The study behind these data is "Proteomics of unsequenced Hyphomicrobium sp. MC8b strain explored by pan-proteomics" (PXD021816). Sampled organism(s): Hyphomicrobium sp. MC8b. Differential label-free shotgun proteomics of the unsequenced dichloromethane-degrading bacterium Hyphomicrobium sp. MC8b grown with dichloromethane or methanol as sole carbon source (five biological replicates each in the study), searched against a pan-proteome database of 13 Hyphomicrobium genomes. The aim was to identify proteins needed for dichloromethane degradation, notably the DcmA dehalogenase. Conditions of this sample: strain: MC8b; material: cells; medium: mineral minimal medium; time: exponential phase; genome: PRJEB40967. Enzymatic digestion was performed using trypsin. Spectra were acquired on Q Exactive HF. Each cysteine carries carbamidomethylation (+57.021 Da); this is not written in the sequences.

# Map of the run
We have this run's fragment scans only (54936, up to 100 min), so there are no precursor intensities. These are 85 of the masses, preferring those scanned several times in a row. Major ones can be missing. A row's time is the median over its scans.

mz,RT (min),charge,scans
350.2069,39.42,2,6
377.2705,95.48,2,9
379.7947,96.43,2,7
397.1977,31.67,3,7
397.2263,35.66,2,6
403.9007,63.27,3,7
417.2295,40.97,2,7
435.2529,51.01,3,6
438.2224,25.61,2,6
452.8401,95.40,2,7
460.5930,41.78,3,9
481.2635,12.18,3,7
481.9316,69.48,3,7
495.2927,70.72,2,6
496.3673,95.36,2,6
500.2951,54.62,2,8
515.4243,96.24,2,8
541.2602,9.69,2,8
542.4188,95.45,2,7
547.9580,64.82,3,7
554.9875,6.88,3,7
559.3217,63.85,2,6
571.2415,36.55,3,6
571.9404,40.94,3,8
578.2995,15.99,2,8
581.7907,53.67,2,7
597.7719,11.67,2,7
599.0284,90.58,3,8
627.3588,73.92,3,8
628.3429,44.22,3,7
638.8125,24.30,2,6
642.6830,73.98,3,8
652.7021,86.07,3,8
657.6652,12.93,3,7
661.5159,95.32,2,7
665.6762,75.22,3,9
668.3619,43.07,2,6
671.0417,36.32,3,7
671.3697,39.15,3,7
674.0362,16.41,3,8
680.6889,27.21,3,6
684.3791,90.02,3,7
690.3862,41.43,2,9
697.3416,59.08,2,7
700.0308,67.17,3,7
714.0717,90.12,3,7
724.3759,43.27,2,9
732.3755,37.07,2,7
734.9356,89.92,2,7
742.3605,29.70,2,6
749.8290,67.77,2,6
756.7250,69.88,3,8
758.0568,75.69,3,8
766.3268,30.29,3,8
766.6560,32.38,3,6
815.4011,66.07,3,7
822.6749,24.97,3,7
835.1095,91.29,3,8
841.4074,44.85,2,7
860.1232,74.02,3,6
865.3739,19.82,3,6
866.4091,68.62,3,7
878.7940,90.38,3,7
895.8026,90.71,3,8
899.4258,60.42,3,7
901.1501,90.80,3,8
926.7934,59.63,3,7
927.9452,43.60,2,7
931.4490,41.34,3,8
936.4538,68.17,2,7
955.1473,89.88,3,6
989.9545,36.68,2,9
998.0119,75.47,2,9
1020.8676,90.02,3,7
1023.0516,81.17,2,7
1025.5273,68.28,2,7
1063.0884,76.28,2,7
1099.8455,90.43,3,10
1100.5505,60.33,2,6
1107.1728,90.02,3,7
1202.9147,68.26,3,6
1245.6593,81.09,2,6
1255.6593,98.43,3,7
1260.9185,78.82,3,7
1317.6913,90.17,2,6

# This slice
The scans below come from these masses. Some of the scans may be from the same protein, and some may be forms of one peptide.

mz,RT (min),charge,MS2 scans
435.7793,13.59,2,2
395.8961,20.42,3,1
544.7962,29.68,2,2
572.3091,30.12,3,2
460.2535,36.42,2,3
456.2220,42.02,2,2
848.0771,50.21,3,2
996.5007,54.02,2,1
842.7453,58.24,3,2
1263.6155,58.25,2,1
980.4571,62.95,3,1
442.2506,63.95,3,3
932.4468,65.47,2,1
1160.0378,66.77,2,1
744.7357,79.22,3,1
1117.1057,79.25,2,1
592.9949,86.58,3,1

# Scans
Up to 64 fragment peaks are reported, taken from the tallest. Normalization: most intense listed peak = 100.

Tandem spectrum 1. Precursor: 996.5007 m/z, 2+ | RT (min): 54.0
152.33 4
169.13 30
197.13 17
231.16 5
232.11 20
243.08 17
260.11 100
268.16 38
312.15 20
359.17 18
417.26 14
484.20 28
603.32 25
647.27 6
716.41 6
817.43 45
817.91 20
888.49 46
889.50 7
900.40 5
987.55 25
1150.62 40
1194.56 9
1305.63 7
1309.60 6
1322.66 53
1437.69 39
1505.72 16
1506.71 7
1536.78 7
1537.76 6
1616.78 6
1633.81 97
Peptide call: VCVPAE(+14.02)GDYVATVGE(+14.02)NRK
Conf.: moderate, 80%
Close rivals: VCVPAE(+14.02)GDYVATVGENR(+14.02)K (very low, 5%); other (very low, 15%)
Localization is not certain.
From: DNA topoisomerase 4 subunit A (parC, N0B3S7, Hyphomicrobium denitrificans)
What each peak is (best match): int(VP-CO) (169.13), int(VP) (197.13), a2 (232.11), b2 (260.11), int(VPA) (268.16), int(PAE(+14.02)) (312.15), b3 (359.17), y3 (417.26), int(PAE(+14.02)GD) (484.20), int(PAE(+14.02)GDY) (647.27), y6 (716.41), y8 (888.49), y9 (987.55), y10 (1150.62), y12-NH3 (1305.63), y12 (1322.66), y14 (1536.78), y15-NH3 (1616.78), y15 (1633.81)

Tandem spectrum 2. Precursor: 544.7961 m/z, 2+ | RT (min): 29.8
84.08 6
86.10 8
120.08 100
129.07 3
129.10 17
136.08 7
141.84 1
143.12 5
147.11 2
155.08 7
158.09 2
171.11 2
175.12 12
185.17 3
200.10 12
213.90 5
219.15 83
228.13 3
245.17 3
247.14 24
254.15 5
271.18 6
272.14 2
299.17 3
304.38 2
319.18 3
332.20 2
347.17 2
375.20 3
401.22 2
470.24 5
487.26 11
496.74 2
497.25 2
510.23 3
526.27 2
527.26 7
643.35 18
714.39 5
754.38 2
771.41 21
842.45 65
Peptide call: FVAGAVGPTNR
Conf.: very high, 99%
From: Methionine synthase (SAMN04488557_4056, A0A1I7NWN2, Hyphomicrobium facile)
What each peak is: immonium F (120.08), int(AG) (129.07), int(VA-CO) (143.12), int(GP) (155.08), y1-NH3 (158.09), int(VA) (171.11), y1 (175.12), int(AGA) (200.10), a2 (219.15), int(VAG) (228.13), b2 (247.14), int(VGP) (254.15), y2-NH3 (272.14), int(VAGA) (299.17), b4 (375.20), y4-NH3 (470.24), y4 (487.26), y5-H2O (526.27), y5-NH3 (527.26), y6 (643.35), y7 (714.39), y8-NH3 (754.38), y8 (771.41), y9 (842.45)

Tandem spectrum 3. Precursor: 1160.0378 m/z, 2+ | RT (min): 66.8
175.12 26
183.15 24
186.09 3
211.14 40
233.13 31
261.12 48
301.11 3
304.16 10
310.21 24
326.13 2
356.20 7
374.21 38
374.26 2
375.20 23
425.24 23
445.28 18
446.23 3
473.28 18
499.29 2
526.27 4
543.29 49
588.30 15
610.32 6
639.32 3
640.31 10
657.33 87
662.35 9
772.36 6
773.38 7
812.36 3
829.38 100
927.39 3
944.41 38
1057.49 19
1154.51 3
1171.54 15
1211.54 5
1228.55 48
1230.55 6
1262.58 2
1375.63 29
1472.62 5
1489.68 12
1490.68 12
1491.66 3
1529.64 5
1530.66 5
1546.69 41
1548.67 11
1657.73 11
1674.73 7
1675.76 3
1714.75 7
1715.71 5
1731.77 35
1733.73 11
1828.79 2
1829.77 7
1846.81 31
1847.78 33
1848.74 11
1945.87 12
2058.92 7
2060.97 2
Peptide call: YPLVDGQGNFGNIDGDNPAAER
Conf.: very high, 99%
From: DNA topoisomerase 4 subunit A (parC, N0B3S7, Hyphomicrobium denitrificans)
What each peak is: y1 (175.12), int(PL-CO) (183.15), int(GQ) (186.09), int(PL) (211.14), a2 (233.13), b2 (261.12), int(DGQ) (301.11), y2 (304.16), int(PLV) (310.21), b3-H2O (356.20), b3 (374.21), y3 (375.20), int(PLVD) (425.24), a4 (445.28), y4 (446.23), b4 (473.28), y5 (543.29), b5 (588.30), int(PLVDGQ) (610.32), y6-H2O (639.32), y6-NH3 (640.31), y6 (657.33), y7 (772.36), b7 (773.38), y8-NH3 (812.36), y8 (829.38), y9-NH3 (927.39), y9 (944.41), y10 (1057.49), y11-NH3 (1154.51), y11 (1171.54), y12-NH3 (1211.54), y12 (1228.55), b12 (1262.58), y13 (1375.63), y14-NH3 (1472.62), y14 (1489.68), b14 (1490.68), y15-NH3 (1529.64), y15-NH3+i (1530.66), y15 (1546.69), y16-NH3 (1657.73), y16 (1674.73), y17-NH3 (1714.75), y17 (1731.77), y18-H2O (1828.79), y18-NH3 (1829.77), y18 (1846.81), y19 (1945.87)

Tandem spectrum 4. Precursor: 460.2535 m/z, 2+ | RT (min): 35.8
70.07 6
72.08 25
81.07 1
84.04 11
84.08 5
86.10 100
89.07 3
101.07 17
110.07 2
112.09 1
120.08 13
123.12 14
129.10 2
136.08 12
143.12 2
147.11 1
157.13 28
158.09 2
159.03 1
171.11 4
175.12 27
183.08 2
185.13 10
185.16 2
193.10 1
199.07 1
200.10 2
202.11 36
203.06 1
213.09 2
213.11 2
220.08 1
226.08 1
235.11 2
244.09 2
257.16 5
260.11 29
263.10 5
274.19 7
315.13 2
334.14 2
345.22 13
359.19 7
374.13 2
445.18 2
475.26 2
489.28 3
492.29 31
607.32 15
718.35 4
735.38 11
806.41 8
Peptide call: LAQDFAVR
Conf.: very high, 99%
From: DNA topoisomerase 4 subunit A (parC, N0B3S7, Hyphomicrobium denitrificans)
What each peak is: immonium V (72.08), immonium Q-NH3 (84.04), immonium L/I (86.10), immonium Q (101.07), immonium R-NH3 (112.09), immonium F (120.08), int(AV-CO) (143.12), a2 (157.13), y1-NH3 (158.09), int(AV) (171.11), y1 (175.12), b2 (185.13), int(AQ) (200.10), int(DF-CO) (235.11), int(QD) (244.09), y2-NH3 (257.16), int(DF) (263.10), y2 (274.19), int(AQD) (315.13), int(DFA) (334.14), y3 (345.22), y6-H2O^2 (359.19), y4-NH3 (475.26), y4 (492.29), y5 (607.32), y6-NH3 (718.35), y6 (735.38), y7 (806.41)

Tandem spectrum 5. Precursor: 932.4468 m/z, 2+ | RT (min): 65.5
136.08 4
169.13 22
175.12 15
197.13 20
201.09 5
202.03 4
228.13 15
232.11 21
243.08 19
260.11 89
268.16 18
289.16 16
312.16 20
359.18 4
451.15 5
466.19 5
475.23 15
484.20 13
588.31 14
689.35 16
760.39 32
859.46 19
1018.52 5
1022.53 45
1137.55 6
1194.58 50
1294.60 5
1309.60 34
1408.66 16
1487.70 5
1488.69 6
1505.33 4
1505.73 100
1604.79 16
Peptide call: VCVPAE(+14.02)GDYVATVGE(+14.02)NR
Conf.: high, 85%
Close rivals: other (very low, 15%)
From: DNA topoisomerase 4 subunit A (parC, N0B3S7, Hyphomicrobium denitrificans)
What each peak is: immonium Y (136.08), int(VP-CO) (169.13), y1 (175.12), int(VP) (197.13), int(E(+14.02)G) (201.09), a2 (232.11), b2 (260.11), int(VPA) (268.16), y2 (289.16), int(PAE(+14.02)) (312.16), b3 (359.18), int(PAE(+14.02)GD) (484.20), y5 (588.31), y6 (689.35), y7 (760.39), y8 (859.46), y9 (1022.53), y10 (1137.55), y11 (1194.58), y13 (1408.66), y14-H2O (1487.70), y14-NH3 (1488.69), y14 (1505.73), y15 (1604.79)

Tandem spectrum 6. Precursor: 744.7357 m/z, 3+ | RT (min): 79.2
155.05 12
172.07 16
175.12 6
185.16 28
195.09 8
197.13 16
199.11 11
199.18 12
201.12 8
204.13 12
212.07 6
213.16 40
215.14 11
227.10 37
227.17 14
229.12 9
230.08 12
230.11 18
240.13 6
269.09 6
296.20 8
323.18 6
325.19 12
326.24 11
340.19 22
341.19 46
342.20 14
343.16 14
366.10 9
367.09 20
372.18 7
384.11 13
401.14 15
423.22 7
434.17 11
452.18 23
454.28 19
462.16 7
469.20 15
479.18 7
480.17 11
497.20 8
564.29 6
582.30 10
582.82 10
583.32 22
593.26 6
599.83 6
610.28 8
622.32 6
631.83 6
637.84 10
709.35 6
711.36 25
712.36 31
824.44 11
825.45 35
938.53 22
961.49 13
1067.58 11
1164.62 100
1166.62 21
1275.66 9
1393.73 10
Peptide call: GNNDLLVLTQPEIIQ(+0.98)EIHGK
Conf.: very high, 99%
From: Methionine synthase (SAMN04488557_4056, A0A1I7NWN2, Hyphomicrobium facile)
What each peak is: b2-NH3 (155.05), b2 (172.07), int(LV-CO) (185.16), int(HG) (195.09), int(LT-H2O) (197.13), int(PE-CO) (199.11), int(LL-CO) (199.18), int(DL-CO) (201.12), y2 (204.13), int(LV) (213.16), int(LT) (215.14), int(PE) (227.10), int(LL) (227.17), int(DL) (229.12), int(ND) (230.08), int(TQ) (230.11), b3-NH3 (269.09), y3-H2O (323.18), int(LLV) (326.24), int(PEI) (340.19), y3 (341.19), int(DLL) (342.20), int(NDL) (343.16), int(IQ(+0.98)E) (372.18), b4-NH3 (384.11), b4 (401.14), y4 (454.28), b5-NH3 (497.20), y10^2 (582.82), y5 (583.32), b6-NH3 (610.28), y11-H2O^2 (637.84), b7-NH3 (709.35), int(PEIIQ(+0.98)E) (711.36), y6 (712.36), y7 (825.45), y8 (938.53), y9 (1067.58), y10 (1164.62), y11-NH3 (1275.66), y12 (1393.73)

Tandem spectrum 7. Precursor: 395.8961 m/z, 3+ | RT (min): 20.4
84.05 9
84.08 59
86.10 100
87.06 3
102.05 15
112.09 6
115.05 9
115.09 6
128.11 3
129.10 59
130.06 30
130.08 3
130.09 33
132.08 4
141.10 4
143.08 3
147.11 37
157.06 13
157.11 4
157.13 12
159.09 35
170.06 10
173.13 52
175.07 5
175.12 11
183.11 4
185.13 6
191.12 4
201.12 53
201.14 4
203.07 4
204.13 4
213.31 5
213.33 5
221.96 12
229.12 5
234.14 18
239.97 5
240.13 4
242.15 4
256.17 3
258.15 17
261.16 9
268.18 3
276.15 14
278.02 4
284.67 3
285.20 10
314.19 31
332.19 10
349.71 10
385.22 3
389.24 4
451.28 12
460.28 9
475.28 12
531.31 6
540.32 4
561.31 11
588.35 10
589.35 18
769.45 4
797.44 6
Peptide call: RKPSWAALEK
Conf.: very high, 98%
From: Methionine synthase (SAMN04488557_4056, A0A1I7NWN2, Hyphomicrobium facile)
What each peak is: immonium E-H2O (84.05), immonium K-NH3 (84.08), immonium L/I (86.10), immonium E (102.05), immonium R-NH3 (112.09), y1-H2O (129.10), y1-NH3 (130.09), y1 (147.11), immonium W (159.09), int(AAL) (256.17), y2-H2O (258.15), b2-NH3 (268.18), y2 (276.15), b2 (285.20), y3 (389.24), b4-H2O (451.28), y4 (460.28), y5 (531.31), b7 (797.44)

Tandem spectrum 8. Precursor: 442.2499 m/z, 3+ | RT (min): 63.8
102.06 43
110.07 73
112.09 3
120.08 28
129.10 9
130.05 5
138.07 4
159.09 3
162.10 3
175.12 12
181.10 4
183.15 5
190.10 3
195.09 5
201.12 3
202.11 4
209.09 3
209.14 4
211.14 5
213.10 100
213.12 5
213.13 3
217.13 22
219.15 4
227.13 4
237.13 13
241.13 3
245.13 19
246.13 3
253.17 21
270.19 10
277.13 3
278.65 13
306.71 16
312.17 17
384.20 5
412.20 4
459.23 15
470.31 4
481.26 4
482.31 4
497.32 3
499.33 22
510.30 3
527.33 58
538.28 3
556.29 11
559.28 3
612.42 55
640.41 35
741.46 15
Peptide call: LRLSGLEPFVHG
Conf.: very high, 99%
From: Methionine synthase (SAMN04488557_4056, A0A1I7NWN2, Hyphomicrobium facile)
What each peak is: immonium E (102.06), immonium H (110.07), immonium R-NH3 (112.09), immonium F (120.08), y2-H2O (195.09), int(LS) (201.12), int(VH-CO) (209.14), y2 (213.10), int(PF-CO) (217.13), int(VH) (237.13), int(PF) (245.13), b2-NH3 (253.17), b2 (270.19), y5^2 (278.65), y3 (312.17), int(FVH) (384.20), y4 (459.23), b4 (470.31), int(PFVH) (481.26), a5 (499.33), b5-NH3 (510.30), b5 (527.33), y5 (556.29), a6 (612.42), b6 (640.41)

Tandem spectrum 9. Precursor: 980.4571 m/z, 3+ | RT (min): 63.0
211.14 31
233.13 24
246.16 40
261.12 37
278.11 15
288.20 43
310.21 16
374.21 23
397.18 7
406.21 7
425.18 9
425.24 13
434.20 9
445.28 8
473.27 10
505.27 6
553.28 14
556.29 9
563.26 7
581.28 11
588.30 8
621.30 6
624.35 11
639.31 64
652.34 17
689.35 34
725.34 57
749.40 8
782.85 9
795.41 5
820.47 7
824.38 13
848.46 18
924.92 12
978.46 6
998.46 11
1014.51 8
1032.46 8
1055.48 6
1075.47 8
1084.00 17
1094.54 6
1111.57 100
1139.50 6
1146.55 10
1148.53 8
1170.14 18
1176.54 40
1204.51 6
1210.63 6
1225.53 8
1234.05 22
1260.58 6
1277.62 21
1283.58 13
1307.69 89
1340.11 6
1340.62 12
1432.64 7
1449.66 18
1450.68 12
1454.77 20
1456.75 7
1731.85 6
Against scan 3, the neutral mass is about 620.29 Da heavier. Recurring here: that scan's b2, b3, b4 and b5. Moved by the same mass: scan 3's y1 to 795.41 (y6 here), y6 to 1277.62 (y11 here), y8 to 1449.66 (y13 here).
Peptide call: YPLVDGQGNFGNIDGDNPAAERYTEAR
Conf.: very high, 99%
From: DNA topoisomerase 4 subunit A (parC, N0B3S7, Hyphomicrobium denitrificans)
What each peak is: int(PL) (211.14), a2 (233.13), y2 (246.16), b2 (261.12), int(PLV) (310.21), b3 (374.21), int(PLVD) (425.24), a4 (445.28), b4 (473.27), b5 (588.30), y5-H2O (621.30), y5 (639.31), y13^2 (725.34), y14^2 (782.85), y6 (795.41), y17^2 (924.92), y8-NH3 (978.46), y18^2 (998.46), y19^2 (1055.48), y20-NH3^2 (1075.47), y20^2 (1084.00), y21-NH3^2 (1139.50), y10-NH3 (1146.55), b11 (1148.53), y22^2 (1176.54), y23-NH3^2 (1225.53), y23^2 (1234.05), y11-NH3 (1260.58), y11 (1277.62), y24^2 (1283.58), y25^2 (1340.11), y25^2+i (1340.62), y13-NH3 (1432.64), y13 (1449.66)
Likely co-fragmented peptide: VKGGYFPVPPIDSAQDIR (2+), giving y2 (288.20), b5 (505.27), b6 (652.34), y6 (689.35), b7 (749.40), b8 (848.46), y9 (1014.51), y10 (1111.57), y12 (1307.69), y13 (1454.77)

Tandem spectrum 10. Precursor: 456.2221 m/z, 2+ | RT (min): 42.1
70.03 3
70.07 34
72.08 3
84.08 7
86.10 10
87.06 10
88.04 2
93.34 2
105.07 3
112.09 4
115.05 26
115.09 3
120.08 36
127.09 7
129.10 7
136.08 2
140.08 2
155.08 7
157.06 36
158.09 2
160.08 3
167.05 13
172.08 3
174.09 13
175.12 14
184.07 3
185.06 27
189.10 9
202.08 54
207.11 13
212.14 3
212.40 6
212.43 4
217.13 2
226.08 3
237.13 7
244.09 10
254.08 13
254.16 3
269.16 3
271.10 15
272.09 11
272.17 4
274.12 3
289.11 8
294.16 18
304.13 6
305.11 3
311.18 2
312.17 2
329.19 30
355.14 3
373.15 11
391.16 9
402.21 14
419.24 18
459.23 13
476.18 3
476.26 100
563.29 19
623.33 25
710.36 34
Peptide call: SNSFGPRF
Conf.: moderate, 70%
Close rivals: other (very low, 30%)
From: DNA topoisomerase 4 subunit A (parC, N0B3S7, Hyphomicrobium denitrificans), if the peptide is right
What each peak is: immonium P (70.07), immonium N (87.06), immonium R-NH3 (112.09), immonium F (120.08), int(GP-CO) (127.09), int(GP) (155.08), a2 (174.09), b2-H2O (184.07), b2-NH3 (185.06), b2 (202.08), int(PR) (254.16), b3-H2O (271.10), b3-NH3 (272.09), b3 (289.11), int(GPR) (311.18), y5^2 (312.17), y3-NH3 (402.21), y3 (419.24), y4-NH3 (459.23), y4 (476.26), y5 (623.33), y6 (710.36)

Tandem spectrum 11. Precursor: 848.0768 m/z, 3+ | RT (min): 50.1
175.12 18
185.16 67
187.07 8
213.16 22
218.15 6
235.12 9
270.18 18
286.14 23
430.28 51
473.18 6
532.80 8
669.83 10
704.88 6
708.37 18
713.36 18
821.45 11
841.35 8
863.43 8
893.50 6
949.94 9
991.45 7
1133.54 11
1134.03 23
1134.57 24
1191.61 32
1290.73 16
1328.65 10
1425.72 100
Peptide call: IVGEVM(+15.99)GDYHPHGNQAIYDALAR
Conf.: very high, 99%
From: DNA topoisomerase 4 subunit A (parC, N0B3S7, Hyphomicrobium denitrificans)
What each peak is: y1 (175.12), a2 (185.16), int(GE) (187.07), b2 (213.16), int(HP) (235.12), b3 (270.18), int(VGE) (286.14), y4 (430.28), int(GDYH) (473.18), y6 (708.37), y13^2 (713.36), y7 (821.45), y15^2 (863.43), y11 (1191.61), y13 (1425.72)

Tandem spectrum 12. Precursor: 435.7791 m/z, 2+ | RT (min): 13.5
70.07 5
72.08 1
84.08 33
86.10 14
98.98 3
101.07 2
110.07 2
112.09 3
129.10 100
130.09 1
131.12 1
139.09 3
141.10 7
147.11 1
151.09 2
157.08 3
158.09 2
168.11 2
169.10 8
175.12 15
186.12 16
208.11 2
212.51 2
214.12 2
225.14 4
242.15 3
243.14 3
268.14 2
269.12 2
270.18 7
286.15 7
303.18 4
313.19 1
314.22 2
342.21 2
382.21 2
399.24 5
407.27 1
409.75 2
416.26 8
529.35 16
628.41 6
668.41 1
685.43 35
Peptide call: GKGVILQR
Conf.: very high, 99%
From: DNA topoisomerase 4 subunit A (parC, N0B3S7, Hyphomicrobium denitrificans)
What each peak is: immonium V (72.08), immonium K-NH3 (84.08), immonium L/I (86.10), immonium Q (101.07), immonium R-NH3 (112.09), y1-NH3 (158.09), b2-H2O (168.11), b2-NH3 (169.10), y1 (175.12), b2 (186.12), b3-H2O (225.14), int(LQ) (242.15), b3 (243.14), int(GVI) (270.18), y2-NH3 (286.15), y2 (303.18), a4 (314.22), b4 (342.21), y3-NH3 (399.24), y7^2 (407.27), y3 (416.26), y4 (529.35), y5 (628.41), y6-NH3 (668.41), y6 (685.43)

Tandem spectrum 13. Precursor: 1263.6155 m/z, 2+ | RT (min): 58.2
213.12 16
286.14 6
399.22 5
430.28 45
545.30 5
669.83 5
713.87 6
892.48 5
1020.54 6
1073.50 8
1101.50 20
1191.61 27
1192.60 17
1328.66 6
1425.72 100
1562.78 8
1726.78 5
Relative to scan 11, the neutral mass is about 15.99 Da lighter. Recurring here: that scan's y4, y11 and y13.
Peptide call: IVGEVMGDYHPHGNQAIYDALAR
Conf.: high, 90%
From: DNA topoisomerase 4 subunit A (parC, N0B3S7, Hyphomicrobium denitrificans)
What each peak is: int(VGE) (286.14), b4 (399.22), y4 (430.28), y5 (545.30), y8 (892.48), y9 (1020.54), a10 (1073.50), b10 (1101.50), y11 (1191.61), y12 (1328.66), y13 (1425.72), y14 (1562.78)

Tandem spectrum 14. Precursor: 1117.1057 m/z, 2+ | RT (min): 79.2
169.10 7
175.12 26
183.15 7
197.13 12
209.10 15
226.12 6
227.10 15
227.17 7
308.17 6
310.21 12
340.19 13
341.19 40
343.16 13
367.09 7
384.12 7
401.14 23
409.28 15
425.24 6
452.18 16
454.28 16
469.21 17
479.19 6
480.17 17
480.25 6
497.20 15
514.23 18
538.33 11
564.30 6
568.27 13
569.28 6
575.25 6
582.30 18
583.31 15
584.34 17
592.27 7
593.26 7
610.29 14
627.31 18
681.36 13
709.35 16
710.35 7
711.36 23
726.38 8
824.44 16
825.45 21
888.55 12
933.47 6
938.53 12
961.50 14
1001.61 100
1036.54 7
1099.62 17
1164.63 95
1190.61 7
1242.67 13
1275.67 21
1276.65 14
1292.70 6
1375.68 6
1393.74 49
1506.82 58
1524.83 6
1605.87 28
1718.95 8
Peptide call: GNNDLLVLTQPEIIQ(+0.98)EIHGK selected as M+1
Conf.: high, 90%
From: Methionine synthase (SAMN04488557_4056, A0A1I7NWN2, Hyphomicrobium facile)
What each peak is: int(QP) (226.12), int(PE) (227.10), int(LL) (227.17), int(IHG) (308.17), int(PEI) (340.19), y3 (341.19), int(NDL) (343.16), b4-NH3 (384.12), b4 (401.14), y4 (454.28), b5-NH3 (497.20), b5 (514.23), y5 (583.31), b6-NH3 (610.29), b6 (627.31), b7-NH3 (709.35), b7 (726.38), y7 (825.45), y8 (938.53), y10 (1164.63), y11-NH3 (1275.67), b12-H2O (1276.65), y11 (1292.70), y12 (1393.74), y13 (1506.82), y14 (1605.87), y15 (1718.95)

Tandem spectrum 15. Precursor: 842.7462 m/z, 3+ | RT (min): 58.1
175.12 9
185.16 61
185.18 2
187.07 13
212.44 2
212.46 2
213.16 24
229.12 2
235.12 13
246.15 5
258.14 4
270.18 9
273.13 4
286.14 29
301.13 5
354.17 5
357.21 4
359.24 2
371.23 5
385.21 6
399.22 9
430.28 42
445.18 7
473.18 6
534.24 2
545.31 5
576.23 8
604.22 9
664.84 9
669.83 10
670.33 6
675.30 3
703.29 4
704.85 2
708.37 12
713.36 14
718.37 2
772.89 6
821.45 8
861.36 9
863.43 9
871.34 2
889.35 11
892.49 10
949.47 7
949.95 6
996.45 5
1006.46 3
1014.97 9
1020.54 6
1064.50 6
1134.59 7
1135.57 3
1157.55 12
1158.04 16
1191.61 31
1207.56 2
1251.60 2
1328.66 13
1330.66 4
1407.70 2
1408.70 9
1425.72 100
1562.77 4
The same neutral mass as scan 13, in a different charge state and at about the same time. Shared peaks include that scan's y4, y5, y8, y9, y11, y12, y13 and y14.
Peptide call: IVGEVMGDYHPHGNQAIYDALAR
Conf.: very high, 99%
From: DNA topoisomerase 4 subunit A (parC, N0B3S7, Hyphomicrobium denitrificans)
What each peak is: y1 (175.12), a2 (185.16), int(GE) (187.07), b2 (213.16), int(EV) (229.12), int(HP) (235.12), y2 (246.15), b3 (270.18), int(YH-CO) (273.13), int(VGE) (286.14), int(YH) (301.13), y3 (359.24), a4 (371.23), int(VGEV) (385.21), b4 (399.22), y4 (430.28), int(GDYH) (473.18), int(PHGNQ) (534.24), y5 (545.31), y12^2 (664.84), y13-NH3^2 (704.85), y6 (708.37), y13^2 (713.36), y14-H2O^2 (772.89), y7 (821.45), y15^2 (863.43), y8 (892.49), y18-NH3^2 (1006.46), y18^2 (1014.97), y9 (1020.54), y19^2 (1064.50), y10 (1134.59), y21^2 (1157.55), y11 (1191.61), y12 (1328.66), y13-H2O (1407.70), y13-NH3 (1408.70), y13 (1425.72), y14 (1562.77)

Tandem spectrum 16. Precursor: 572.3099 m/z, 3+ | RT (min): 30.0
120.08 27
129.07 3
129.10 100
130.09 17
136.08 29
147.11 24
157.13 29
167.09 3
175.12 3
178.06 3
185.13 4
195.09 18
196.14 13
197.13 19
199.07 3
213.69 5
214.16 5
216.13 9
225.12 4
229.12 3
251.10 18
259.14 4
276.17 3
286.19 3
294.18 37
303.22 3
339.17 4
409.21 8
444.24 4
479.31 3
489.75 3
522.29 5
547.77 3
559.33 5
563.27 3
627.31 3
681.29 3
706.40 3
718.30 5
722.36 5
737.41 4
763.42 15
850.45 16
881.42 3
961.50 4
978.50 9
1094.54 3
Peptide call: ALKGHQDDLSKLDFK
Conf.: high, 90%
From: DNA topoisomerase 4 subunit A (parC, N0B3S7, Hyphomicrobium denitrificans)
What each peak is: immonium F (120.08), y1-H2O (129.10), y1-NH3 (130.09), y1 (147.11), a2 (157.13), b2 (185.13), y2-H2O (276.17), y2 (294.18), y3 (409.21), int(DLSK) (444.24), b9^2 (489.75), y4 (522.29), y6 (737.41), b9 (978.50)

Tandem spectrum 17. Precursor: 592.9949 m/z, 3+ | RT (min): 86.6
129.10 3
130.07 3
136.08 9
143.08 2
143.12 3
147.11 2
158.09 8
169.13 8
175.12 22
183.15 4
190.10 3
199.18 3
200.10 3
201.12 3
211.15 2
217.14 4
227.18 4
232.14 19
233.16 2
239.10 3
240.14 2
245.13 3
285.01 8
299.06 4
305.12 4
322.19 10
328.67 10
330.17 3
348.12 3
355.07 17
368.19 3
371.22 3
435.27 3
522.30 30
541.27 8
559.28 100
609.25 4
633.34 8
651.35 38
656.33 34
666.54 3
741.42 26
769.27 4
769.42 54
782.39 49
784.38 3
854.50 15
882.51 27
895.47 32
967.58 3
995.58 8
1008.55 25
Peptide call: unassigned

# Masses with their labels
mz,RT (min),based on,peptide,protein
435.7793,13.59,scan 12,GKGVILQR,parC
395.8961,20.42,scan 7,RKPSWAALEK,Methionine synthase (A0A1I7NWN2)
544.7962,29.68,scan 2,FVAGAVGPTNR,Methionine synthase (A0A1I7NWN2)
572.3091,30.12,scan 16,ALKGHQDDLSKLDFK,parC
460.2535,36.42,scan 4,LAQDFAVR,parC
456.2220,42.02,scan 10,SNSFGPRF (uncertain),"parC, if the peptide is right"
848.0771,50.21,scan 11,IVGEVM(+15.99)GDYHPHGNQAIYDALAR,parC
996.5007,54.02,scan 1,VCVPAE(+14.02)GDYVATVGE(+14.02)NRK (site uncertain),parC
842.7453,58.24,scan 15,IVGEVMGDYHPHGNQAIYDALAR,parC
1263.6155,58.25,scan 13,IVGEVMGDYHPHGNQAIYDALAR,parC
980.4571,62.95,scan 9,YPLVDGQGNFGNIDGDNPAAERYTEAR,parC
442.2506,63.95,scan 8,LRLSGLEPFVHG,Methionine synthase (A0A1I7NWN2)
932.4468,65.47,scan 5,VCVPAE(+14.02)GDYVATVGE(+14.02)NR,parC
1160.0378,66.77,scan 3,YPLVDGQGNFGNIDGDNPAAER,parC
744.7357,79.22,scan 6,GNNDLLVLTQPEIIQ(+0.98)EIHGK,Methionine synthase (A0A1I7NWN2)
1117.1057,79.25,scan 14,GNNDLLVLTQPEIIQ(+0.98)EIHGK selected as M+1,Methionine synthase (A0A1I7NWN2)
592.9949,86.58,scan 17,not assigned,-

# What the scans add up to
- Scans 1, 3, 4, 5, 9, 11, 12, 13, 15 and 16: 8 peptides of DNA topoisomerase 4 subunit A (parC, N0B3S7, Hyphomicrobium denitrificans). These scans cover residues 74-131, 527-541, 647-664 and 679-686 of its 749 residues. Scan 10 may belong here too.
- Scans 2, 6, 7, 8 and 14: 4 peptides of Methionine synthase (SAMN04488557_4056, A0A1I7NWN2, Hyphomicrobium facile). These scans cover residues 3-12, 53-72, 130-140 and 342-353 of its 353 residues.